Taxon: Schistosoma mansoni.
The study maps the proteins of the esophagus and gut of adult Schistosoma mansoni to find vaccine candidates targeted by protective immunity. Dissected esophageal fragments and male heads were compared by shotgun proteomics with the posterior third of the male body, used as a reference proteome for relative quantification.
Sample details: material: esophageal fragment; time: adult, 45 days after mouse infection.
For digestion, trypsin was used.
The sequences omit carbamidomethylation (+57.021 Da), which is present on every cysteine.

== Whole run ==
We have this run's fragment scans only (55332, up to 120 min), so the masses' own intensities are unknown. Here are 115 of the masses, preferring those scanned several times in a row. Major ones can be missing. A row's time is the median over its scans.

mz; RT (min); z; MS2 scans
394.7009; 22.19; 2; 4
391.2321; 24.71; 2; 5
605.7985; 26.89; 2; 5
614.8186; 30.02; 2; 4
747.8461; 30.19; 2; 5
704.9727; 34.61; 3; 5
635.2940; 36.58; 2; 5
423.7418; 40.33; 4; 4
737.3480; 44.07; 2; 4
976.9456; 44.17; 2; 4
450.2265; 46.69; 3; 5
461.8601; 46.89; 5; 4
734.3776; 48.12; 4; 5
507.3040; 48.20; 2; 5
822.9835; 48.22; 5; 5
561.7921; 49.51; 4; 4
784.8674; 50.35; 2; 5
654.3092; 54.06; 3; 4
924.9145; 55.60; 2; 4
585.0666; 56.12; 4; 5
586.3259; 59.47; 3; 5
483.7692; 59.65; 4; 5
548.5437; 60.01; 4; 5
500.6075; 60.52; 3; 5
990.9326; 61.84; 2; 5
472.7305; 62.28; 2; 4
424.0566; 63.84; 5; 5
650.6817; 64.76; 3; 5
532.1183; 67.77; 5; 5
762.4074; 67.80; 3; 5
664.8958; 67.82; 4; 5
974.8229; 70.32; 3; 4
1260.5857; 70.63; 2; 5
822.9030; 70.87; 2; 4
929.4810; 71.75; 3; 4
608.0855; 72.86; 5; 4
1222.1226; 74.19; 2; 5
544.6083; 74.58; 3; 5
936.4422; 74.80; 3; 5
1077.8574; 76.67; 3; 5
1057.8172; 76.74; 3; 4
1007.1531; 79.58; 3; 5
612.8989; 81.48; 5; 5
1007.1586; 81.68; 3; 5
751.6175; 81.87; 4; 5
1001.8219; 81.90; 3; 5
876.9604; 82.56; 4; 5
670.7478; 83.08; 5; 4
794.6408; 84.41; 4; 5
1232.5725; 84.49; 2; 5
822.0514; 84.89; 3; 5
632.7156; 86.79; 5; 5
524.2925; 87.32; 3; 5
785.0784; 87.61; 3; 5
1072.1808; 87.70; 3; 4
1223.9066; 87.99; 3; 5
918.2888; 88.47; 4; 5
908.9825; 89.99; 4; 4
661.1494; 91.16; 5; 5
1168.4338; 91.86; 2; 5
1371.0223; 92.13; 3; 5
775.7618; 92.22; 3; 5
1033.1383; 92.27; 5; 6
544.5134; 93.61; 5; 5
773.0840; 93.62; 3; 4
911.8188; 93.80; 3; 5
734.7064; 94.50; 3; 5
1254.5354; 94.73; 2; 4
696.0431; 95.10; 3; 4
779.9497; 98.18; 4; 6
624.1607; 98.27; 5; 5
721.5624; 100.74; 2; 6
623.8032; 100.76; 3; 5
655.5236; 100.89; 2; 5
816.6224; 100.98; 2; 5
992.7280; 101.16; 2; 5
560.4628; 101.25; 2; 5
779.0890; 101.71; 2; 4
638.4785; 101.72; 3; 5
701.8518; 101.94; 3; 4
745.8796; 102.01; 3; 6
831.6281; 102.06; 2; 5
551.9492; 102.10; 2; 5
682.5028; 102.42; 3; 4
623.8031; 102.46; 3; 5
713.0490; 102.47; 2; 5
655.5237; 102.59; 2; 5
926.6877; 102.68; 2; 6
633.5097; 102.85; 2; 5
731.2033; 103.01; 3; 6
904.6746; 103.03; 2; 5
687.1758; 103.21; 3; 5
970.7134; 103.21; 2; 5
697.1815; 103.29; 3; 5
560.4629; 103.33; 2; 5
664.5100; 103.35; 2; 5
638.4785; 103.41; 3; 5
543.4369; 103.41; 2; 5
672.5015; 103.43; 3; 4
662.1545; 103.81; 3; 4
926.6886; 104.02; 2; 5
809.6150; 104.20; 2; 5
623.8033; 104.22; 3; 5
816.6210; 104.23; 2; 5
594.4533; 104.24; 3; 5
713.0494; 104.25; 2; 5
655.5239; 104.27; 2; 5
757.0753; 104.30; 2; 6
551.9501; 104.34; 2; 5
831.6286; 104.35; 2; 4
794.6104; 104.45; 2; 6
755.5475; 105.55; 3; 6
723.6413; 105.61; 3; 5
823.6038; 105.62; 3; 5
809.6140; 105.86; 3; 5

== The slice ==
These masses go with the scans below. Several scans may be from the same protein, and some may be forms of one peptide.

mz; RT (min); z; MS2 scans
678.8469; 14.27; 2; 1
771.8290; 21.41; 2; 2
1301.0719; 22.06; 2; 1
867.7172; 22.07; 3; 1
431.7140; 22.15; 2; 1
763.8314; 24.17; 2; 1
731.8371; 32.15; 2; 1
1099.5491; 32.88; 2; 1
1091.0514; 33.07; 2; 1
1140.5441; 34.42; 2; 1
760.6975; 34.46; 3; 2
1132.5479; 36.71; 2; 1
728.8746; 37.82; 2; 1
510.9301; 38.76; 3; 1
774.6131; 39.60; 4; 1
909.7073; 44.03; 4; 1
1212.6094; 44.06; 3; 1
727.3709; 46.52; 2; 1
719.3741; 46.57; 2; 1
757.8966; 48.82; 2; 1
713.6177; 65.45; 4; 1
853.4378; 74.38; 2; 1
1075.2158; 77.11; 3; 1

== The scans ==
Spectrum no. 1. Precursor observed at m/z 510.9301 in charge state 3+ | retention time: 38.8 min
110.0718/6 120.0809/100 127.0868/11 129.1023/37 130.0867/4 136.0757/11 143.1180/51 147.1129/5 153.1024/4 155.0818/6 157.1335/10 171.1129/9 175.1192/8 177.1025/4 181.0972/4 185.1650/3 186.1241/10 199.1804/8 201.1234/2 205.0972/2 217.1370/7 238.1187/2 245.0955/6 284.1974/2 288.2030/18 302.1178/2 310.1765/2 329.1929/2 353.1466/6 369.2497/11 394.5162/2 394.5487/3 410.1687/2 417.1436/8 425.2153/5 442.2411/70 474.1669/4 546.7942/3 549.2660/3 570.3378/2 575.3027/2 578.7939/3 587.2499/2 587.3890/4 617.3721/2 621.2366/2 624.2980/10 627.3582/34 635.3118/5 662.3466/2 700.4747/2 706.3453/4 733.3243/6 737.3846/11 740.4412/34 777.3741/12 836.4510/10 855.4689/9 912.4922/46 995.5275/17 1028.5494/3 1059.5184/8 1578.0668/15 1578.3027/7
Peak annotations: y_1 +R at 175.1192; y_3 +GP at 329.1929; y_4 +P(+15.99) at 442.2411; y_5 +K at 570.3378; y_6 +G at 627.3582; y_7 +I at 740.4412; y_8 +D at 855.4689; y_9 +G at 912.4922; y_10 +M(+15.99) at 1059.5184; y_11^2 +P at 578.7939; y_14^2 +LFG at 737.3846; b_2 +GL at 171.1129; y_4-NH3 at 425.2153; y_10-CH4SO at 995.5275; y_11-CH4SO^2 at 546.7942; b_2-H2O at 153.1024; a_2 at 143.1180; GP-CO internal at 127.0868; GP internal at 155.0818; FG-CO internal at 177.1025; GK internal at 186.1241; FG internal at 205.0972; PM(+15.99) internal at 245.0955; GPM(+15.99) internal at 302.1178; PM(+15.99)GD internal at 417.1436; PM(+15.99)GDIG internal at 587.2499; imm. F at 120.0809
Leading candidate: GLFGPM(+15.99)GDIGKP(+15.99)GPR (probable, 85%); else GLFGP(+15.99)MGDIGKP(+15.99)GPR (outside chance, 5%)
From: Putative collagen alpha-1(V) chain (A0A5K4FDX2)

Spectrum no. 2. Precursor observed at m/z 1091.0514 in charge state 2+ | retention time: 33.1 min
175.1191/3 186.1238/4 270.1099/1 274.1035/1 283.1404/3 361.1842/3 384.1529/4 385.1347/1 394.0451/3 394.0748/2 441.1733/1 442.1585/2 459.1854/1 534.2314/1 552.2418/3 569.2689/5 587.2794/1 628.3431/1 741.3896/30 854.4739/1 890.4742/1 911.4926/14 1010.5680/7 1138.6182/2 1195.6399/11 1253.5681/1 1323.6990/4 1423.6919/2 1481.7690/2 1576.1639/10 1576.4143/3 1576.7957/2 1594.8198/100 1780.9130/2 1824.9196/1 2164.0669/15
Peak annotations: y_1 +R at 175.1191; y_3 +GE at 361.1842; y_6 +GPI at 628.3431; y_7 +P(+15.99) at 741.3896; y_8 +L at 854.4739; y_9 +G at 911.4926; y_10 +V at 1010.5680; y_11 +Q at 1138.6182; y_12 +G at 1195.6399; y_13 +Q at 1323.6990; y_15 +GT at 1481.7690; y_16 +P(+15.99) at 1594.8198; y_18^2 +GK at 890.4742; b_5 at 459.1854; b_6 +K at 587.2794; y_16-H2O at 1576.7957; b_3-NH3 at 270.1099; b_4-H2O at 384.1529; b_4-NH3 at 385.1347; b_5-H2O at 441.1733; b_5-NH3 at 442.1585; b_6-H2O at 569.2689; b_13-NH3 at 1253.5681; b_15-NH3 at 1423.6919; GK internal at 186.1238; GTD internal at 274.1035
Leading candidate: QGTDGKP(+15.99)GTQGQVGLP(+15.99)GPIGER (favoured, 75%)
From: Putative collagen alpha-1(V) chain (A0A5K4FDX2), if the peptide is right

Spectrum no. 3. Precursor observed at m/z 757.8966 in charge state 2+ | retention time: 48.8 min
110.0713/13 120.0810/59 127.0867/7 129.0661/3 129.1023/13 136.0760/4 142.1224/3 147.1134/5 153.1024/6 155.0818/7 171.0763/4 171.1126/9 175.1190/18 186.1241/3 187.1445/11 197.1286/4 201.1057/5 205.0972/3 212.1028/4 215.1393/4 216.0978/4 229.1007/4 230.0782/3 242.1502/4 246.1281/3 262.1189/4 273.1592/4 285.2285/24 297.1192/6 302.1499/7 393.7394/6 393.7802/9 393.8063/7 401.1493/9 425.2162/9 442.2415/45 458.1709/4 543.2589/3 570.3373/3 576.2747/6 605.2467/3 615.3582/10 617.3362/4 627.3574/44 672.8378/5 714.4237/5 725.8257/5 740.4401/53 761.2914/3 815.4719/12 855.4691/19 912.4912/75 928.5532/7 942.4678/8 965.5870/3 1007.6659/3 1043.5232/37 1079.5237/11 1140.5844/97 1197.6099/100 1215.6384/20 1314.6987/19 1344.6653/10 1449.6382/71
Relative to scan 1, this peptide measures about 15.99 Da lighter. Recurring here: scan 1's b_2, y_1, y_4, y_5, y_6, y_7, y_8 and y_9. Moved by the same mass: scan 1's y_10 to 1043.5232.
Peak annotations: y_1 +R at 175.1190; y_4 +P(+15.99)GP at 442.2415; y_5 +K at 570.3373; y_6 +G at 627.3574; y_7 +I at 740.4401; y_8 +D at 855.4691; y_9 +G at 912.4912; y_10 +M at 1043.5232; y_11 +P at 1140.5844; y_12 +G at 1197.6099; y_13 +F at 1344.6653; y_13^2 at 672.8378; b_2 +GL at 171.1126; y_4-NH3 at 425.2162; b_2-H2O at 153.1024; GP-CO internal at 127.0867; GP internal at 155.0818; P(+15.99)G internal at 171.0763; GK internal at 186.1241; PM-CO internal at 201.1057; FG internal at 205.0972; PM internal at 229.1007; KP(+15.99) internal at 242.1502; FGP internal at 302.1499; PMGD internal at 401.1493; imm. F at 120.0810
Leading candidate: GLFGPMGDIGKP(+15.99)GPR (favoured, 70%)
From: Putative collagen alpha-1(V) chain (A0A5K4FDX2), if the peptide is right

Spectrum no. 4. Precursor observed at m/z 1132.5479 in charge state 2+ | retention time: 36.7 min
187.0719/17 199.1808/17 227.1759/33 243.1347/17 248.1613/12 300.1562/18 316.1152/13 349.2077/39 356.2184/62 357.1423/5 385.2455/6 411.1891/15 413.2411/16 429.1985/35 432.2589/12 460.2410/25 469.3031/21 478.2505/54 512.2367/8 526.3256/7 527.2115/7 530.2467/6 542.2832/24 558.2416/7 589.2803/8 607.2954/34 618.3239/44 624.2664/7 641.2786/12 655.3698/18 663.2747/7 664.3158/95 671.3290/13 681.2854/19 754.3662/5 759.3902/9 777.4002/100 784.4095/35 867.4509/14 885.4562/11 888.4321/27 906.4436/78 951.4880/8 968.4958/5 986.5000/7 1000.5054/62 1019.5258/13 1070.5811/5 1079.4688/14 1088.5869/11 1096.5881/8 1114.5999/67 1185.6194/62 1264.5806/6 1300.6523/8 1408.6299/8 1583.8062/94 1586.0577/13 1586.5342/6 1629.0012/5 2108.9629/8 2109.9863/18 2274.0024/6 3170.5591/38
Peak annotations: y_4 at 432.2589; y_6 +GE at 618.3239; y_10 at 1000.5054; y_12 +GK at 1185.6194; y_13 +D at 1300.6523; y_16 +P(+15.99)GI at 1583.8062; y_22 at 2109.9863; b_8 at 681.2854; b_12 at 1079.4688; b_14 +GK at 1264.5806; y_9-H2O at 885.4562; b_8-H2O at 663.2747; PSGD internal at 357.1423; P(+15.99)GPSGD internal at 527.2115
Leading candidate: GPP(+15.99)GPSGDP(+15.99)GIDGKPGLDGESGLR (outside chance, 35%)
From: Putative collagen alpha-1(V) chain (A0A5K4FDX2), if the peptide is right

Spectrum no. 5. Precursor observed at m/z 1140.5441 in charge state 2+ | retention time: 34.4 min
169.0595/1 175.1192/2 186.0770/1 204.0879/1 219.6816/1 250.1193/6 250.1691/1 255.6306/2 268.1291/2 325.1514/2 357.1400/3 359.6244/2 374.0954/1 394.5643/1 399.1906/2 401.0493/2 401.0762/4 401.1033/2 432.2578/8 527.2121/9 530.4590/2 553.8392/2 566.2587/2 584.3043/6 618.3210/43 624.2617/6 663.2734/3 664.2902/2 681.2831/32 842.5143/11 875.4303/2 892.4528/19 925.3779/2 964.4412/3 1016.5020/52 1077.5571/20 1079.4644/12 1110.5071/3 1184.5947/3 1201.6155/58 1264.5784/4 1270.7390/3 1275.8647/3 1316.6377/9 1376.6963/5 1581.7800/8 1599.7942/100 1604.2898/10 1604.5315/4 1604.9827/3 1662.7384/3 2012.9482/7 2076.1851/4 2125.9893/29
Peak annotations: y_1 +R at 175.1192; y_4 +SGL at 432.2578; y_6 +GE at 618.3210; y_10 at 1016.5020; y_12 +GK at 1201.6155; y_13 +D at 1316.6377; y_16 +P(+15.99)GI at 1599.7942; y_21 at 2012.9482; y_22 +P(+15.99) at 2125.9893; b_3 +GPP(+15.99) at 268.1291; b_4 +G at 325.1514; b_7 +PSG at 566.2587; b_8 +D at 681.2831; b_11 +P(+15.99)GI at 964.4412; b_12 +D at 1079.4644; b_14 +GK at 1264.5784; y_12-NH3 at 1184.5947; y_16-H2O at 1581.7800; b_3-H2O at 250.1193; b_8-H2O at 663.2734; PSGD internal at 357.1400; DP(+15.99)GI internal at 399.1906; P(+15.99)GPSGD internal at 527.2121; P(+15.99)GIDGK internal at 584.3043
Leading candidate: GPP(+15.99)GPSGDP(+15.99)GIDGKP(+15.99)GLDGESGLR (uncertain, 40%)
From: Putative collagen alpha-1(V) chain (A0A5K4FDX2), if the peptide is right

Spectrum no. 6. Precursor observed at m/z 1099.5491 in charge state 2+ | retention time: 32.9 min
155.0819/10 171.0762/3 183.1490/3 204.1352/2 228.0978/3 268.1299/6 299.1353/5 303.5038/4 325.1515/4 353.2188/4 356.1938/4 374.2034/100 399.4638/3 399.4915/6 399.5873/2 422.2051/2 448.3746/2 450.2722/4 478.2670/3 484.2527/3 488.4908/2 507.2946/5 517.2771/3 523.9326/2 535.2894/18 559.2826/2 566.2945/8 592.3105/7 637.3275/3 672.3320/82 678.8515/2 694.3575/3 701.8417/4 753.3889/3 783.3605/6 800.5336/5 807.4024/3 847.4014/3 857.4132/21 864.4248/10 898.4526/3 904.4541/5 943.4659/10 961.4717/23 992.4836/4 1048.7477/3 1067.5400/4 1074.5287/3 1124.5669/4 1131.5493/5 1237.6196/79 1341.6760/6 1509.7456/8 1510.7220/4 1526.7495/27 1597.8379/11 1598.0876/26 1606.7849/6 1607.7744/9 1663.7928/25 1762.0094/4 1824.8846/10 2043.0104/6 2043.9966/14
Peak annotations: y_2 +GK at 204.1352; y_4 +P(+15.99)G at 374.2034; y_6 +GQ at 559.2826; y_7 +P(+15.99) at 672.3320; y_9 +GQ at 857.4132; y_11 +PI at 1067.5400; y_12 +G at 1124.5669; y_13 +P(+15.99) at 1237.6196; y_16 +SGQ at 1509.7456; y_17 +P at 1606.7849; y_18 +G at 1663.7928; y_22 at 2043.9966; b_2 +GP at 155.0819; b_3 +P(+15.99) at 268.1299; b_4 +G at 325.1515; b_5 +P at 422.2051; b_6 +I at 535.2894; b_7 +G at 592.3105; b_11 at 961.4717; b_12 +P(+15.99) at 1074.5287; b_13 +G at 1131.5493; b_15 +PI at 1341.6760; b_17 +GQ at 1526.7495; b_20 +P(+15.99)GQ at 1824.8846; y_4-H2O at 356.1938; y_8-NH3 at 783.3605; b_6-H2O at 517.2771; b_11-H2O at 943.4659; a_6 at 507.2946; P(+15.99)G internal at 171.0762; P(+15.99)GG internal at 228.0978; GQP(+15.99) internal at 299.1353; PP(+15.99)GPI internal at 478.2670; P(+15.99)GPIGQ internal at 566.2945; y_17 isotope at 1607.7744
Leading candidate: GPP(+15.99)GPIGPSGQP(+15.99)GPIGQP(+15.99)GQP(+15.99)GGK (favoured, 75%)
From: Putative collagen alpha-1(V) chain (A0A5K4FDX2), if the peptide is right

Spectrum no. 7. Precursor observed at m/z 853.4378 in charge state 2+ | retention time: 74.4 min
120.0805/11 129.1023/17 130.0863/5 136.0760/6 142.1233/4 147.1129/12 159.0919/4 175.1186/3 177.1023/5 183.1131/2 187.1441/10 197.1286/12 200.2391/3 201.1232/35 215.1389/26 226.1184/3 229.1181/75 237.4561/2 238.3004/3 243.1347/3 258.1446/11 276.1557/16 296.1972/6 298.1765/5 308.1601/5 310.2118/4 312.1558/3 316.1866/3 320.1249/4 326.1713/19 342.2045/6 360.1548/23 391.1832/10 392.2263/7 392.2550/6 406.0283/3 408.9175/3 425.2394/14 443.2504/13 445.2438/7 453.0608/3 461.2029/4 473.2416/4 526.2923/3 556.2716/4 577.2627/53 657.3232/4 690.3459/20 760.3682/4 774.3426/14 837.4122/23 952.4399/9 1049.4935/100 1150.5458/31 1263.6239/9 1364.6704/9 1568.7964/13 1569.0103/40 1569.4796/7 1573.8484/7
Peak annotations: y_1 +K at 147.1129; y_2 +E at 276.1557; y_3 +D at 391.1832; y_4 +W at 577.2627; y_5 +I at 690.3459; y_6 +F at 837.4122; y_7 +D at 952.4399; y_8 +P at 1049.4935; y_9 +T at 1150.5458; y_10 +L at 1263.6239; y_11 +T at 1364.6704; b_2 +VE at 229.1181; b_3 +L at 342.2045; b_4 +T at 443.2504; y_1-H2O at 129.1023; y_1-NH3 at 130.0863; y_2-H2O at 258.1446; b_4-H2O at 425.2394; a_2 at 201.1232; LT-CO internal at 187.1441; LT-H2O internal at 197.1286; LT internal at 215.1389; EL internal at 243.1347; TLT-H2O internal at 298.1765; TLT internal at 316.1866; PDF internal at 360.1548; TPDF internal at 461.2029; PDFI internal at 473.2416; PDFIWD internal at 774.3426; imm. F at 120.0805; imm. W at 159.0919
Leading candidate: VELTLTPDFIWDEK (secure, 99%)
From: U5 small nuclear ribonucleoprotein 200 kDa helicase (A0A3Q0KK47)

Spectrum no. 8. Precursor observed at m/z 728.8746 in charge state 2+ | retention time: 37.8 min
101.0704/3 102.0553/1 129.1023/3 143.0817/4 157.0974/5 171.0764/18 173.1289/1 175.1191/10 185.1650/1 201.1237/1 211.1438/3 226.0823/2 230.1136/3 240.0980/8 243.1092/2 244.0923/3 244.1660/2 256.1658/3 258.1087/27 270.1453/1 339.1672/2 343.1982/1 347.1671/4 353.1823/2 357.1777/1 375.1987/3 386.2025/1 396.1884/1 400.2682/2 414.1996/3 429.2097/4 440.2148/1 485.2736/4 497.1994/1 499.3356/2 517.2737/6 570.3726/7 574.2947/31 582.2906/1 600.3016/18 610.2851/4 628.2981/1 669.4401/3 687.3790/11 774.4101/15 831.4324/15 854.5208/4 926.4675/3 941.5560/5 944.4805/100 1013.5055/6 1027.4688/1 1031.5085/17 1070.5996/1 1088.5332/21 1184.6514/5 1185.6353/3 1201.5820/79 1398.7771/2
Peak annotations: y_1 +R at 175.1191; y_3 +GD at 347.1671; y_5 +GI at 517.2737; y_6 +G at 574.2947; y_7 +I at 687.3790; y_8 +S at 774.4101; y_9 +G at 831.4324; y_10 +P(+15.99) at 944.4805; y_11 +S at 1031.5085; y_12 +G at 1088.5332; y_13 +P(+15.99) at 1201.5820; b_2 +VG at 157.0974; b_3 +V at 256.1658; y_10-H2O at 926.4675; y_11-H2O at 1013.5055; a_2 at 129.1023; P(+15.99)G-CO internal at 143.0817; P(+15.99)G internal at 171.0764; SI-CO internal at 173.1289; SI internal at 201.1237; P(+15.99)GS-H2O internal at 240.0980; P(+15.99)GS internal at 258.1087; GVP(+15.99) internal at 270.1453; VP(+15.99)GS internal at 357.1777
Leading candidate: VGVP(+15.99)GSP(+15.99)GSIGGIGDR (probable, 90%)
From: Putative collagen alpha-1(V) chain (A0A5K4FDX2)

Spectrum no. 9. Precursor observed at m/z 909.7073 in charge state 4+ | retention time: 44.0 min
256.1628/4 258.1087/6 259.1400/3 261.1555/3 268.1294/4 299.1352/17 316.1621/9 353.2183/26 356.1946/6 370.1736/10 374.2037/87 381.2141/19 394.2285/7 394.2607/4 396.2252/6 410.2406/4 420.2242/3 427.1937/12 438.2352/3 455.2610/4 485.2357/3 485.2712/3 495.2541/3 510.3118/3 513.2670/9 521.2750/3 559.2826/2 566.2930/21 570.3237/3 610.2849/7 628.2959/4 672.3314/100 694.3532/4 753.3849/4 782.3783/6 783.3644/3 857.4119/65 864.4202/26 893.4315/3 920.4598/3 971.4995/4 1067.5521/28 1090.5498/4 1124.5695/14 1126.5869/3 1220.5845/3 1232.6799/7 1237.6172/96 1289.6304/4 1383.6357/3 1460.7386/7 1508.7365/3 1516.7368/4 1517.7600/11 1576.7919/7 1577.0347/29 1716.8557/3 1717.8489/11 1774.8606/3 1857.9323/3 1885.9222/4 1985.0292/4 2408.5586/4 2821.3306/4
Peak annotations: y_3 +GGK at 261.1555; y_4 +P(+15.99) at 374.2037; y_6 +GQ at 559.2826; y_7 +P(+15.99) at 672.3314; y_9 +GQ at 857.4119; y_11 +PI at 1067.5521; y_12 +G at 1124.5695; y_13 +P(+15.99) at 1237.6172; b_3 +VGV at 256.1628; b_6 +P(+15.99)GS at 513.2670; b_38^2 at 1716.8557; y_4-H2O at 356.1946; y_5-NH3 at 485.2357; y_8-NH3 at 783.3644; y_13-NH3 at 1220.5845; y_24-H2O^2 at 1090.5498; b_6-H2O at 495.2541; a_6 at 485.2712; P(+15.99)GS internal at 258.1087; GPP(+15.99) internal at 268.1294; GQP(+15.99) internal at 299.1352; PSGQ internal at 370.1736; P(+15.99)GPI internal at 381.2141; PIGQ internal at 396.2252; QP(+15.99)GQ internal at 427.1937; P(+15.99)GPIG internal at 438.2352; P(+15.99)GPIGQ internal at 566.2930
Leading candidate: VGVP(+15.99)GSP(+15.99)GSIGGIGDRGPP(+15.99)GPIGPSGQP(+15.99)GPIGQP(+15.99)GQP(+15.99)GGK (outside chance, 30%)
From: Putative collagen alpha-1(V) chain (A0A5K4FDX2), if the peptide is right

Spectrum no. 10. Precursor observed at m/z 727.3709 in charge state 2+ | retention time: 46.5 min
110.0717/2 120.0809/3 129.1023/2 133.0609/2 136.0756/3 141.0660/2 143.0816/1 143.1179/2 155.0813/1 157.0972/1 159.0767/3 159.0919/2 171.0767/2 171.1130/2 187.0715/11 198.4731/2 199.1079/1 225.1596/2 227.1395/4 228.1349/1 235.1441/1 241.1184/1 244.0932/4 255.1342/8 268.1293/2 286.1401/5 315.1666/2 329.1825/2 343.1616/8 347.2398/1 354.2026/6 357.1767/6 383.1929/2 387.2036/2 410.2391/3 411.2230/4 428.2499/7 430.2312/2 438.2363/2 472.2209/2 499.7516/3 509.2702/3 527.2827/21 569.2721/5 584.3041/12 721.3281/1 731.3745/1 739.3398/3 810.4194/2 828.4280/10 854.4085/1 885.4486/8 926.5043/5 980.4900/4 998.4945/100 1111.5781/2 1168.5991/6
Peak annotations: y_4 at 430.2312; y_5 +P at 527.2827; y_6 +G at 584.3041; y_7 +F at 731.3745; y_8 +P at 828.4280; y_9 +G at 885.4486; y_10 +P(+15.99) at 998.4945; y_10^2 at 499.7516; y_11 +L at 1111.5781; y_12 +G at 1168.5991; b_2 +GE at 187.0715; b_3 +V at 286.1401; b_4 +G at 343.1616; y_1-H2O at 129.1023; b_3-H2O at 268.1293; b_5-H2O at 438.2363; a_2 at 159.0767; a_4 at 315.1666; P(+15.99)G-CO internal at 143.0816; GL-CO internal at 143.1179; GP internal at 155.0813; VG internal at 157.0972; P(+15.99)G internal at 171.0767; GL internal at 171.1130; LP(+15.99) internal at 227.1395; P(+15.99)GPFG internal at 472.2209; P(+15.99)GPFGP internal at 569.2721; imm. F at 120.0809
Leading candidate: GEVGLP(+15.99)GPFGPP(+15.99)GP(+15.99)K (favoured, 65%); else GEVGLP(+15.99)GPFGP(+15.99)P(+15.99)GPK (outside chance, 5%)
From: Putative collagen alpha-1(V) chain (A0A5K4FDX2), if the peptide is right

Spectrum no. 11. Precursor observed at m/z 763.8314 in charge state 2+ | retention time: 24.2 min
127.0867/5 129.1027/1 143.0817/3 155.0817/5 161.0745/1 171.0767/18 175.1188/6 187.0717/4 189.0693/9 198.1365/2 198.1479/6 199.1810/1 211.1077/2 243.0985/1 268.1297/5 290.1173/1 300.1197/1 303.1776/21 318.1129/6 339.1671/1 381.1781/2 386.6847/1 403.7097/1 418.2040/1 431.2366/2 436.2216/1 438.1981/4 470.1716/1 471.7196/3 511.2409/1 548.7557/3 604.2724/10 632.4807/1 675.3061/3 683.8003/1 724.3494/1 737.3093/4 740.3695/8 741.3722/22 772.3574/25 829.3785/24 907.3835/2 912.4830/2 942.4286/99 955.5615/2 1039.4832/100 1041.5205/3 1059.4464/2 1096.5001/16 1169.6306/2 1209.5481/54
Peak annotations: y_1 +R at 175.1188; y_3 +GA at 303.1776; y_4 +D at 418.2040; y_6 +GE at 604.2724; y_7 +A at 675.3061; y_8 +P at 772.3574; y_8^2 at 386.6847; y_9 +G at 829.3785; y_10 +P(+15.99) at 942.4286; y_10^2 at 471.7196; y_11 +P at 1039.4832; y_12 +G at 1096.5001; y_12^2 at 548.7557; y_13 +P(+15.99) at 1209.5481; b_2 +MG at 189.0693; b_3 +E at 318.1129; y_11-H2O^2 at 511.2409; b_5-H2O at 470.1716; a_2 at 161.0745; a_3 at 290.1173; GP-CO internal at 127.0867; P(+15.99)G-CO internal at 143.0817; GP internal at 155.0817; P(+15.99)G internal at 171.0767; GE internal at 187.0717; PP(+15.99) internal at 211.1077; EP(+15.99) internal at 243.0985; P(+15.99)GP internal at 268.1297; GEP(+15.99) internal at 300.1197; P(+15.99)GPA internal at 339.1671; P(+15.99)GPP(+15.99) internal at 381.1781; PP(+15.99)GPA internal at 436.2216; P(+15.99)GPP(+15.99)G internal at 438.1981
Leading candidate: MGEP(+15.99)GPP(+15.99)GPAGEDGAR (probable, 90%)
From: Putative collagen alpha-1(V) chain (A0A5K4FDX2)

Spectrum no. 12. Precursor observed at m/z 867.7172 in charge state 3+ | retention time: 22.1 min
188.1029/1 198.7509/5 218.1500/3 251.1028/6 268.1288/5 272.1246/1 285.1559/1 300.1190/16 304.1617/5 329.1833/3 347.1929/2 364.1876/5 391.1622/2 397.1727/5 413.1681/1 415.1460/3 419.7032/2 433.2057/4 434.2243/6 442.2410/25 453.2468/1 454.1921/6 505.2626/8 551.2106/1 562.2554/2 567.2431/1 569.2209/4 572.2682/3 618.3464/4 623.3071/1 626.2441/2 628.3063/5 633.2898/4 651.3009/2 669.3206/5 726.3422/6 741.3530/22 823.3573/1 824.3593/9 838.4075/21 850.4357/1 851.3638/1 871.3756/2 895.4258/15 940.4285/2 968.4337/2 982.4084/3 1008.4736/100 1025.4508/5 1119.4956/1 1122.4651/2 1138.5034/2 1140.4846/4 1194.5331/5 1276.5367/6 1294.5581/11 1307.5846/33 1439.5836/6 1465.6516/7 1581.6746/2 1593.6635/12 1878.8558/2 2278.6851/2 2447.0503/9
Peak annotations: y_4 at 442.2410; y_6 +GE at 628.3063; y_7 +P(+15.99) at 741.3530; y_8 +P at 838.4075; y_8^2 at 419.7032; y_9 +G at 895.4258; y_10 +P(+15.99) at 1008.4736; y_12 +GE at 1194.5331; y_13 +P(+15.99) at 1307.5846; y_15 +SA at 1465.6516; y_19 at 1878.8558; y_25 at 2447.0503; b_3 +GPP(+15.99) at 268.1288; b_5 +GE at 454.1921; b_6 +D at 569.2209; b_7 +G at 626.2441; b_14 at 1294.5581; b_17 +P(+15.99)GE at 1593.6635; y_11-H2O at 1119.4956; b_6-H2O at 551.2106; b_14-H2O at 1276.5367; SAP(+15.99) internal at 272.1246; P(+15.99)GE internal at 300.1190; PP(+15.99)GE internal at 397.1727; P(+15.99)GEP(+15.99) internal at 413.1681; P(+15.99)GED internal at 415.1460; P(+15.99)GEP(+15.99)GP internal at 567.2431; P(+15.99)GKDSA internal at 572.2682
Leading candidate: GPP(+15.99)GEDGPP(+15.99)GKDSAP(+15.99)GEP(+15.99)GPP(+15.99)GEP(+15.99)GPR (favoured, 65%)
From: Putative collagen alpha-1(V) chain (A0A5K4FDX2), if the peptide is right

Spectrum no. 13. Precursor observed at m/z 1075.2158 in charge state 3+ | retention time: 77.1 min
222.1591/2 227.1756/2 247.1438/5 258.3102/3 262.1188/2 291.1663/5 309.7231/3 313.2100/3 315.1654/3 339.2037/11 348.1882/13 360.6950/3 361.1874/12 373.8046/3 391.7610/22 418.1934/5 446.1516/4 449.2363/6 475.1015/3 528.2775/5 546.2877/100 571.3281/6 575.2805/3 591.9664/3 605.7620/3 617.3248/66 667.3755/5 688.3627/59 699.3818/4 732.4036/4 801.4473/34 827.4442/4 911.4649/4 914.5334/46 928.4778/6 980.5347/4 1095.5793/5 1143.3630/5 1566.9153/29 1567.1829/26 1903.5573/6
Peak annotations: y_3 +SGK at 291.1663; y_4 +G at 348.1882; y_5 +T at 449.2363; y_6 +P at 546.2877; y_7 +A at 617.3248; y_8 +A at 688.3627; y_9 +I at 801.4473; y_10 +L at 914.5334; b_2 +VF at 247.1438; b_3 +N at 361.1874; b_5 +PI at 571.3281; b_6 +Q at 699.3818; y_6-H2O at 528.2775; b_8-NH3 at 911.4649; LI internal at 227.1756; FN internal at 262.1188; NSL internal at 315.1654; PIQ internal at 339.2037; NSDE internal at 446.1516; PIQTQV internal at 667.3755
Leading candidate: VFNPIQTQVFNSLYNSDENVLIAAPTGSGK (probable, 90%)
From: U5 small nuclear ribonucleoprotein 200 kDa helicase (A0A3Q0KK47)

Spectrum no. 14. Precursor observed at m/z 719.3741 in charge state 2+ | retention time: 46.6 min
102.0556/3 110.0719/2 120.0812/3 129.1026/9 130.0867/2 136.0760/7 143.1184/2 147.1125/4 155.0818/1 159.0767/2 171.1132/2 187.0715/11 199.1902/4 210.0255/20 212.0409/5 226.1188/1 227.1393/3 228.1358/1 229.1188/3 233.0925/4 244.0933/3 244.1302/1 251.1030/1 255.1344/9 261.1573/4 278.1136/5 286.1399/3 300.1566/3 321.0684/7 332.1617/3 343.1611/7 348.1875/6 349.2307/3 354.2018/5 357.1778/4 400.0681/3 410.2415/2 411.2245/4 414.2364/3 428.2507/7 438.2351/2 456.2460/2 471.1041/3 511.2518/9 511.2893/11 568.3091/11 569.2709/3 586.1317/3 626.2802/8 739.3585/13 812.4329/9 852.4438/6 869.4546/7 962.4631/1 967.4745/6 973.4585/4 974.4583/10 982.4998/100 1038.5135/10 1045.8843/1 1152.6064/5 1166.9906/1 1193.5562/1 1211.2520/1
Peak annotations: y_1 +K at 147.1125; y_4 +P(+15.99)GP at 414.2364; y_5 +P at 511.2893; y_6 +G at 568.3091; y_8 +PF at 812.4329; y_9 +G at 869.4546; y_10 +P(+15.99) at 982.4998; y_12 +GL at 1152.6064; b_2 +GE at 187.0715; b_3 +V at 286.1399; b_4 +G at 343.1611; b_5 +L at 456.2460; y_1-H2O at 129.1026; y_1-NH3 at 130.0867; y_2-NH3 at 227.1393; b_5-H2O at 438.2351; a_2 at 159.0767; a_5 at 428.2507; GL-CO internal at 143.1184; GP internal at 155.0818; GL internal at 171.1132; EV internal at 229.1188; P(+15.99)GPFGP internal at 569.2709; imm. E at 102.0556; imm. F at 120.0812
Leading candidate: GEVGLP(+15.99)GPFGPP(+15.99)GPK (favoured, 70%)
From: Putative collagen alpha-1(V) chain (A0A5K4FDX2), if the peptide is right

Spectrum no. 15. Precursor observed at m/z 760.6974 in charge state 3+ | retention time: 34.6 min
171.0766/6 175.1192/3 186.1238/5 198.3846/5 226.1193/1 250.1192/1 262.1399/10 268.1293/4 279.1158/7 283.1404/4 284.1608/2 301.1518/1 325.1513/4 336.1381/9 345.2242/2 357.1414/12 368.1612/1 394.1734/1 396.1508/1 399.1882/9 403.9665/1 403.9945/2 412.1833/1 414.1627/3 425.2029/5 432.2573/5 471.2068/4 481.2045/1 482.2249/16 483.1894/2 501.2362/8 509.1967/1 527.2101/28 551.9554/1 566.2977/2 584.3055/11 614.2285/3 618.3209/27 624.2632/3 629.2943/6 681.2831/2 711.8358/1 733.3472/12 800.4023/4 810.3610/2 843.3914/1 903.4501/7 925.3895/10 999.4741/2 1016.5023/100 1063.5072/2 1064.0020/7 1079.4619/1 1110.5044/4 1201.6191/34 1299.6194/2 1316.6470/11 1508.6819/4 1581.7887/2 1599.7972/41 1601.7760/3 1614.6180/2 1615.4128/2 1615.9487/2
Peak annotations: y_1 +R at 175.1192; y_3 +GL at 345.2242; y_4 +S at 432.2573; y_6 +GE at 618.3209; y_7 +D at 733.3472; y_9 +GL at 903.4501; y_10 +P(+15.99) at 1016.5023; y_12 +GK at 1201.6191; y_13 +D at 1316.6470; y_16 +P(+15.99)GI at 1599.7972; y_16^2 at 800.4023; y_22^2 at 1063.5072; b_3 +GPP(+15.99) at 268.1293; b_4 +G at 325.1513; b_8 at 681.2831; b_12 at 1079.4619; y_6-NH3^2 at 301.1518; y_10-NH3 at 999.4741; y_13-NH3 at 1299.6194; y_16-H2O at 1581.7887; b_3-H2O at 250.1192; P(+15.99)G internal at 171.0766; GK internal at 186.1238; P(+15.99)GI internal at 284.1608; PSGD internal at 357.1414; DP(+15.99)GI internal at 399.1882; P(+15.99)GPSG internal at 412.1833; P(+15.99)GPSGD internal at 527.2101; P(+15.99)GIDGK internal at 584.3055
Leading candidate: GPP(+15.99)GPSGDP(+15.99)GIDGKP(+15.99)GLDGESGLR (uncertain, 55%); else GP(+15.99)PGPSGDP(+15.99)GIDGKP(+15.99)GLDGESGLR (outside chance, 10%)
From: Putative collagen alpha-1(V) chain (A0A5K4FDX2), if the peptide is right

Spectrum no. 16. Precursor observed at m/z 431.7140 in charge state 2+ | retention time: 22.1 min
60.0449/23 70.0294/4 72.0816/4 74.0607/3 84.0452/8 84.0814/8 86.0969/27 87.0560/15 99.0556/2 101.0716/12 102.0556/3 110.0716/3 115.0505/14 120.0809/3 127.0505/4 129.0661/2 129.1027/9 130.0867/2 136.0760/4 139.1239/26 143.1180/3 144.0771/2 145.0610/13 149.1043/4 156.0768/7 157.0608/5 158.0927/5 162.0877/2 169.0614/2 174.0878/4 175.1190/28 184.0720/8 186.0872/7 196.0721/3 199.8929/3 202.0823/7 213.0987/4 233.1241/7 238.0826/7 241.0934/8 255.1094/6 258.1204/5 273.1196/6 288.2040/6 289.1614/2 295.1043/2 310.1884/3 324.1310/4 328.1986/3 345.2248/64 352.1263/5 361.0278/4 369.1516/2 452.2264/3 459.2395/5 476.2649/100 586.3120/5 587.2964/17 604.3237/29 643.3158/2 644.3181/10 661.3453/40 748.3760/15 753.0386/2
Peak annotations: y_1 +R at 175.1190; y_2 +L at 288.2040; y_3 +G at 345.2248; y_4 +M at 476.2649; y_5 +Q at 604.3237; y_6 +G at 661.3453; y_7 +S at 748.3760; b_2 +GG at 115.0505; b_3 +S at 202.0823; y_1-NH3 at 158.0927; y_3-NH3 at 328.1986; y_4-NH3 at 459.2395; y_5-NH3 at 587.2964; y_6-NH3 at 644.3181; b_3-H2O at 184.0720; b_4-H2O at 241.0934; b_5-H2O at 369.1516; a_2 at 87.0560; a_3 at 174.0878; GS-H2O internal at 127.0505; GS internal at 145.0610; GQ internal at 186.0872; SGQ-H2O internal at 255.1094; SGQ internal at 273.1196; imm. S at 60.0449; imm. Q-NH3 at 84.0452; imm. L/I at 86.0969; imm. Q at 101.0716
Leading candidate: GGSGQMGLR (secure, 99%)
From: Putative collagen alpha-1(V) chain (A0A5K4FDX2)

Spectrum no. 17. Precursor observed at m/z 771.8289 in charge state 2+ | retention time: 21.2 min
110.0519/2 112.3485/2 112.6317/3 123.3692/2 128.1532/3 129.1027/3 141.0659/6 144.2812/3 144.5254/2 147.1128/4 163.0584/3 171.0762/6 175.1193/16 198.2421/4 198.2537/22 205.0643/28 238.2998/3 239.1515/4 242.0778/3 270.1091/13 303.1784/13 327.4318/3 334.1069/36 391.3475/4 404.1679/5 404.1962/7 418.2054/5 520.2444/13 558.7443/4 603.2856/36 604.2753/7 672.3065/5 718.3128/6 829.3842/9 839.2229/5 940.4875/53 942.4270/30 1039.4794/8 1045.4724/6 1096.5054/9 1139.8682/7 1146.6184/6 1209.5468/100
Relative to scan 11, this peptide measures about 15.99 Da heavier. Recurring here: that scan's y_3, y_4, y_6, y_9, y_10, y_11, y_12 and y_13. Moved by the same mass: that scan's b_2 to 205.0643, b_3 to 334.1069.
Peak annotations: y_1 +R at 175.1193; y_3 +GA at 303.1784; y_4 +D at 418.2054; y_6 +GE at 604.2753; y_9 +GPA at 829.3842; y_10 +P(+15.99) at 942.4270; y_11 +P at 1039.4794; y_11^2 at 520.2444; y_12 +G at 1096.5054; y_13 +P(+15.99) at 1209.5468; b_2 +M(+15.99)G at 205.0643; b_3 +E at 334.1069; b_2-CH4SO at 141.0659; b_3-CH4SO at 270.1091; P(+15.99)G internal at 171.0762
Leading candidate: M(+15.99)GEP(+15.99)GPP(+15.99)GPAGEDGAR (favoured, 75%)
From: Putative collagen alpha-1(V) chain (A0A5K4FDX2), if the peptide is right

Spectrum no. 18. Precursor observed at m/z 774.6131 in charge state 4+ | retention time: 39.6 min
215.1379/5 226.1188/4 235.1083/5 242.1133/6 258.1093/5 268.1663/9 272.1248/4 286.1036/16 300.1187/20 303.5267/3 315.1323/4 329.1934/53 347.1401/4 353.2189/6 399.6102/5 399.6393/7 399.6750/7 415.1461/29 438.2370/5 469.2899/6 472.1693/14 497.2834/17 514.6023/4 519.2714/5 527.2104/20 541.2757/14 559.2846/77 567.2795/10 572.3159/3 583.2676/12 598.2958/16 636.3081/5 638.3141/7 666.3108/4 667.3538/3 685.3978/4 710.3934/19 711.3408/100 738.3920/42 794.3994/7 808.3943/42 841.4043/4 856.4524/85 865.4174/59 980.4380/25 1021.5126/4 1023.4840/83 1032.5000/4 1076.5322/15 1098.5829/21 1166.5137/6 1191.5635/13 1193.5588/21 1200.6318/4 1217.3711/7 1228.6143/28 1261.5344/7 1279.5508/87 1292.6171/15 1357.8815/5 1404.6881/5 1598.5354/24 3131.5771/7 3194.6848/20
Peak annotations: y_3 +GPR at 329.1934; y_5 +PD at 541.2757; y_6 +G at 598.2958; y_7 +P(+15.99) at 711.3408; y_8 +P at 808.3943; y_9 +G at 865.4174; y_10 +D at 980.4380; y_12 +GE at 1166.5137; y_13 +P(+15.99) at 1279.5508; b_5 at 497.2834; b_7 +P(+15.99)G at 667.3538; b_8 +A at 738.3920; b_11 +P(+15.99)GD at 1023.4840; b_13 +P(+15.99)G at 1193.5588; y_13-H2O at 1261.5344; a_5 at 469.2899; a_8 at 710.3934; P(+15.99)GA internal at 242.1133; GEA internal at 258.1093; GPI internal at 268.1663; P(+15.99)GD internal at 286.1036; P(+15.99)GE internal at 300.1187; GEAG internal at 315.1323; P(+15.99)GED internal at 415.1461; P(+15.99)GPIG internal at 438.2370; P(+15.99)GEDG internal at 472.1693; P(+15.99)GAP(+15.99)GD internal at 527.2104; P(+15.99)GPIGE internal at 567.2795
Leading candidate: GRP(+15.99)GIP(+15.99)GAP(+15.99)GDP(+15.99)GPIGEAGVP(+15.99)GEDGPP(+15.99)GPDGPR (outside chance, 35%)
From: Putative collagen alpha-1(V) chain (A0A5K4FDX2), if the peptide is right

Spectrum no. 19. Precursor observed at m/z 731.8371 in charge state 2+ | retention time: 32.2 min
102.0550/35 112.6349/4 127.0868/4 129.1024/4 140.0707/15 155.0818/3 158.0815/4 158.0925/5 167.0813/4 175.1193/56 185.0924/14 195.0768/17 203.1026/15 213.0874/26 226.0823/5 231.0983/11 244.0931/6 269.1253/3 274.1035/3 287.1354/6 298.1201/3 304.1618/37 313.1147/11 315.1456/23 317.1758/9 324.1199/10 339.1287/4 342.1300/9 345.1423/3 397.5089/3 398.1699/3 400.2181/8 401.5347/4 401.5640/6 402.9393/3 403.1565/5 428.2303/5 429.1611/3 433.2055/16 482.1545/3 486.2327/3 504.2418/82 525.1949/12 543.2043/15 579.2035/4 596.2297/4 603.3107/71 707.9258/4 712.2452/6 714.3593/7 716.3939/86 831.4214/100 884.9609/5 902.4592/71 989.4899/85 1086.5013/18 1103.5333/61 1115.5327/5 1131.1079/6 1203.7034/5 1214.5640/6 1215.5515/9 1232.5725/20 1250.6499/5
Peak annotations: y_1 +R at 175.1193; y_2 +E at 304.1618; y_3 +E at 433.2055; y_4 +A at 504.2418; y_5 +V at 603.3107; y_6 +L at 716.3939; y_7 +D at 831.4214; y_8 +A at 902.4592; y_9 +S at 989.4899; y_10 +N at 1103.5333; y_11 +E at 1232.5725; b_2 +ET at 231.0983; y_1-NH3 at 158.0925; y_2-NH3 at 287.1354; y_4-H2O at 486.2327; y_10-NH3 at 1086.5013; y_11-H2O at 1214.5640; y_11-NH3 at 1215.5515; b_2-H2O at 213.0874; b_3-H2O at 342.1300; b_5-H2O at 543.2043; a_1 at 102.0550; a_2 at 203.1026; EN-H2O internal at 226.0823; EN internal at 244.0931; SAD internal at 274.1035; TEN internal at 345.1423
Leading candidate: ETENSADLVAEER (secure, 99%)
From: U5 small nuclear ribonucleoprotein 200 kDa helicase (A0A3Q0KK47)

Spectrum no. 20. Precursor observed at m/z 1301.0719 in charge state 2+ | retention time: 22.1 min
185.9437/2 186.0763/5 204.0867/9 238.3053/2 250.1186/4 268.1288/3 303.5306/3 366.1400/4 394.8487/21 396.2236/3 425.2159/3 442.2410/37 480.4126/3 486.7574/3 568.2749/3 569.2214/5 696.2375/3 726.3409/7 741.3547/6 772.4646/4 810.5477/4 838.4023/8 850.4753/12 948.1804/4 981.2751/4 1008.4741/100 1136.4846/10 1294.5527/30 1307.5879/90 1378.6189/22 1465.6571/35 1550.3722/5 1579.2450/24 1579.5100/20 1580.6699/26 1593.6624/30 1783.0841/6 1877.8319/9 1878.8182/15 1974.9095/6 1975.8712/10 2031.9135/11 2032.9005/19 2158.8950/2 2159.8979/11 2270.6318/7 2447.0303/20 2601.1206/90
Peak annotations: y_4 at 442.2410; y_7 +P(+15.99)GE at 741.3547; y_8 +P at 838.4023; y_10 +P(+15.99)G at 1008.4741; y_13 +P(+15.99)GE at 1307.5879; y_14 +A at 1378.6189; y_15 +S at 1465.6571; y_16 +D at 1580.6699; y_19 +P(+15.99)GK at 1878.8182; y_20 +P at 1975.8712; y_21 +G at 2032.9005; y_25 at 2447.0303; b_3 +GPP(+15.99) at 268.1288; b_6 +GED at 569.2214; b_12 at 1136.4846; b_14 +SA at 1294.5527; b_17 +P(+15.99)GE at 1593.6624; b_23 at 2159.8979; y_4-NH3 at 425.2159; b_3-H2O at 250.1186; prec at 2601.1206; PP(+15.99)GK internal at 396.2236
Leading candidate: GPP(+15.99)GEDGPP(+15.99)GKDSAP(+15.99)GEP(+15.99)GPP(+15.99)GEP(+15.99)GPR (favoured, 65%)
From: Putative collagen alpha-1(V) chain (A0A5K4FDX2), if the peptide is right

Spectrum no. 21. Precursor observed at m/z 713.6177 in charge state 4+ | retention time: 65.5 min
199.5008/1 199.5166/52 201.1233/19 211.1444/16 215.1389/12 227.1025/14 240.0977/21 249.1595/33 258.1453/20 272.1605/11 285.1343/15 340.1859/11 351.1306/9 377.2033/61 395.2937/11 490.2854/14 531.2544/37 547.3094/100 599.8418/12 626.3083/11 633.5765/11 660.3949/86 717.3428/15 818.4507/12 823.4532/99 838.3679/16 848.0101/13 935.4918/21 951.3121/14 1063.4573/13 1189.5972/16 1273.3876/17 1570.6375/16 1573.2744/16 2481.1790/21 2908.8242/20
Peak annotations: y_3 +TEK at 377.2033; y_4 +I at 490.2854; y_5 +G at 547.3094; y_6 +I at 660.3949; y_7 +Y at 823.4532; b_6 at 717.3428; y_2-H2O at 258.1453; b_9-H2O at 1063.4573; PL internal at 211.1444; IT internal at 215.1389; GIT internal at 272.1605; FH internal at 285.1343; PLE internal at 340.1859
Leading candidate: GLFHFDNSYRPVPLEQQYIGITEK (probable, 90%)
From: U5 small nuclear ribonucleoprotein 200 kDa helicase (A0A3Q0KK47)

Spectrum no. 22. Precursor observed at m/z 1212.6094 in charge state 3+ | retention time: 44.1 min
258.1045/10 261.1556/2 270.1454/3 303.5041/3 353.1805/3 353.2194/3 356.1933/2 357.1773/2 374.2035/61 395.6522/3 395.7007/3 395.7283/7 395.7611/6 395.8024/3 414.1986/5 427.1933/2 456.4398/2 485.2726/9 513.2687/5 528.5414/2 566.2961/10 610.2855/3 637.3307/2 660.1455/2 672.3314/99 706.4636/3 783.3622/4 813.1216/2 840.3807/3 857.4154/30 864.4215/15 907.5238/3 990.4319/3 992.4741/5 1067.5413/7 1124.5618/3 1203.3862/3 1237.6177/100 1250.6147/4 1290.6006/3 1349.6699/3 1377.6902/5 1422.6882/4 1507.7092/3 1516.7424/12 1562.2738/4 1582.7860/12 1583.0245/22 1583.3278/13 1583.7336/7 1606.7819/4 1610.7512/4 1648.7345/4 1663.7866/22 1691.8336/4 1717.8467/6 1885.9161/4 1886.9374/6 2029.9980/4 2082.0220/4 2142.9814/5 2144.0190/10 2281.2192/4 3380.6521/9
Peak annotations: y_3 +GGK at 261.1556; y_4 +P(+15.99) at 374.2035; y_7 +P(+15.99)GQ at 672.3314; y_9 +GQ at 857.4154; y_11 +PI at 1067.5413; y_12 +G at 1124.5618; y_13 +P(+15.99) at 1237.6177; y_15 +GQ at 1422.6882; y_17 +PS at 1606.7819; y_18 +G at 1663.7866; y_34^2 at 1562.2738; y_37 +P(+15.99)GS at 3380.6521; b_6 at 513.2687; b_23 at 2029.9980; y_4-H2O at 356.1933; y_4-NH3 at 357.1773; y_8-NH3 at 783.3622; y_9-NH3 at 840.3807; a_6 at 485.2726; GVP(+15.99) internal at 270.1454; QP(+15.99)GQ internal at 427.1933; P(+15.99)GPIGQ internal at 566.2961
Leading candidate: VGVP(+15.99)GSP(+15.99)GSIGGIGDRGPP(+15.99)GPIGPSGQP(+15.99)GPIGQP(+15.99)GQP(+15.99)GGK (outside chance, 30%)
From: Putative collagen alpha-1(V) chain (A0A5K4FDX2), if the peptide is right

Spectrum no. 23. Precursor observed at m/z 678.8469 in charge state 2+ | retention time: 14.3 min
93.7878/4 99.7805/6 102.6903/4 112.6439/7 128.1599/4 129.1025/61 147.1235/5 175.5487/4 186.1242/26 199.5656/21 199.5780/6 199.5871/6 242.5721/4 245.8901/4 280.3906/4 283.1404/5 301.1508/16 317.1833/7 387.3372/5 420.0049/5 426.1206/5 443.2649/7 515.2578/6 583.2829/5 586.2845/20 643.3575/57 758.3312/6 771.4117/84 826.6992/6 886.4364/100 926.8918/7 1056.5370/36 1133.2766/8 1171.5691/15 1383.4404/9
Peak annotations: y_3 +P(+15.99)GK at 317.1833; y_6 +P(+15.99)GR at 643.3575; y_8 +GA at 771.4117; y_9 +D at 886.4364; y_11 +GI at 1056.5370; y_12 +D at 1171.5691; b_2 +GK at 186.1242; b_3 +D at 301.1508; b_6 +GID at 586.2845; y_1-H2O at 129.1025; b_3-H2O at 283.1404
Leading candidate: GKDGIDGAP(+15.99)GRP(+15.99)GK (uncertain, 40%)
From: Putative collagen alpha-1(V) chain (A0A5K4FDX2), if the peptide is right

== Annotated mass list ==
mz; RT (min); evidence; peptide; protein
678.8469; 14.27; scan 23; GKDGIDGAP(+15.99)GRP(+15.99)GK (only a guess); Putative collagen alpha-1(V) chain (A0A5K4FDX2), if the peptide is right
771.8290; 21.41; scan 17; M(+15.99)GEP(+15.99)GPP(+15.99)GPAGEDGAR (uncertain); Putative collagen alpha-1(V) chain (A0A5K4FDX2), if the peptide is right
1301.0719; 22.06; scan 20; GPP(+15.99)GEDGPP(+15.99)GKDSAP(+15.99)GEP(+15.99)GPP(+15.99)GEP(+15.99)GPR (uncertain); Putative collagen alpha-1(V) chain (A0A5K4FDX2), if the peptide is right
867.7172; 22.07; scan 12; GPP(+15.99)GEDGPP(+15.99)GKDSAP(+15.99)GEP(+15.99)GPP(+15.99)GEP(+15.99)GPR (uncertain); Putative collagen alpha-1(V) chain (A0A5K4FDX2), if the peptide is right
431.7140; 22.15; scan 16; GGSGQMGLR; Putative collagen alpha-1(V) chain (A0A5K4FDX2)
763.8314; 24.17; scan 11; MGEP(+15.99)GPP(+15.99)GPAGEDGAR; Putative collagen alpha-1(V) chain (A0A5K4FDX2)
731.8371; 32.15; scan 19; ETENSADLVAEER; U5 small nuclear ribonucleoprotein 200 kDa helicase (A0A3Q0KK47)
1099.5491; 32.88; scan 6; GPP(+15.99)GPIGPSGQP(+15.99)GPIGQP(+15.99)GQP(+15.99)GGK (uncertain); Putative collagen alpha-1(V) chain (A0A5K4FDX2), if the peptide is right
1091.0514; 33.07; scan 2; QGTDGKP(+15.99)GTQGQVGLP(+15.99)GPIGER (uncertain); Putative collagen alpha-1(V) chain (A0A5K4FDX2), if the peptide is right
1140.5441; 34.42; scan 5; GPP(+15.99)GPSGDP(+15.99)GIDGKP(+15.99)GLDGESGLR (only a guess); Putative collagen alpha-1(V) chain (A0A5K4FDX2), if the peptide is right
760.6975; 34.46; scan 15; GPP(+15.99)GPSGDP(+15.99)GIDGKP(+15.99)GLDGESGLR (uncertain); Putative collagen alpha-1(V) chain (A0A5K4FDX2), if the peptide is right
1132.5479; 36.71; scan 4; GPP(+15.99)GPSGDP(+15.99)GIDGKPGLDGESGLR (only a guess); Putative collagen alpha-1(V) chain (A0A5K4FDX2), if the peptide is right
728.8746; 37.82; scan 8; VGVP(+15.99)GSP(+15.99)GSIGGIGDR; Putative collagen alpha-1(V) chain (A0A5K4FDX2)
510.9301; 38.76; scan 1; GLFGPM(+15.99)GDIGKP(+15.99)GPR (site uncertain); Putative collagen alpha-1(V) chain (A0A5K4FDX2)
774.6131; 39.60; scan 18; GRP(+15.99)GIP(+15.99)GAP(+15.99)GDP(+15.99)GPIGEAGVP(+15.99)GEDGPP(+15.99)GPDGPR (only a guess); Putative collagen alpha-1(V) chain (A0A5K4FDX2), if the peptide is right
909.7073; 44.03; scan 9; VGVP(+15.99)GSP(+15.99)GSIGGIGDRGPP(+15.99)GPIGPSGQP(+15.99)GPIGQP(+15.99)GQP(+15.99)GGK (only a guess); Putative collagen alpha-1(V) chain (A0A5K4FDX2), if the peptide is right
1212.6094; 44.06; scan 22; VGVP(+15.99)GSP(+15.99)GSIGGIGDRGPP(+15.99)GPIGPSGQP(+15.99)GPIGQP(+15.99)GQP(+15.99)GGK (only a guess); Putative collagen alpha-1(V) chain (A0A5K4FDX2), if the peptide is right
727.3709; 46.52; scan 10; GEVGLP(+15.99)GPFGPP(+15.99)GP(+15.99)K (uncertain); Putative collagen alpha-1(V) chain (A0A5K4FDX2), if the peptide is right
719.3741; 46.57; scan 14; GEVGLP(+15.99)GPFGPP(+15.99)GPK (uncertain); Putative collagen alpha-1(V) chain (A0A5K4FDX2), if the peptide is right
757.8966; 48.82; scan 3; GLFGPMGDIGKP(+15.99)GPR (uncertain); Putative collagen alpha-1(V) chain (A0A5K4FDX2), if the peptide is right
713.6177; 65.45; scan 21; GLFHFDNSYRPVPLEQQYIGITEK; U5 small nuclear ribonucleoprotein 200 kDa helicase (A0A3Q0KK47)
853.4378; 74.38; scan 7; VELTLTPDFIWDEK; U5 small nuclear ribonucleoprotein 200 kDa helicase (A0A3Q0KK47)
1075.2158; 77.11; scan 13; VFNPIQTQVFNSLYNSDENVLIAAPTGSGK; U5 small nuclear ribonucleoprotein 200 kDa helicase (A0A3Q0KK47)

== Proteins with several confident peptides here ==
- Scans 1, 8, 11 and 16: 4 peptides of Putative collagen alpha-1(V) chain (A0A5K4FDX2). These scans cover residues 112-127, 365-379, 532-547 and 641-649 of its 1329 residues. Scans 2, 3, 4, 5, 6, 9, 10, 12, 14, 15, 17, 18, 20, 22 and 23 may belong here too.
- Scans 7, 13, 19 and 21: 4 peptides of U5 small nuclear ribonucleoprotein 200 kDa helicase (A0A3Q0KK47). These scans cover residues 370-382, 696-719, 1224-1237 and 1351-1380 of its 2211 residues.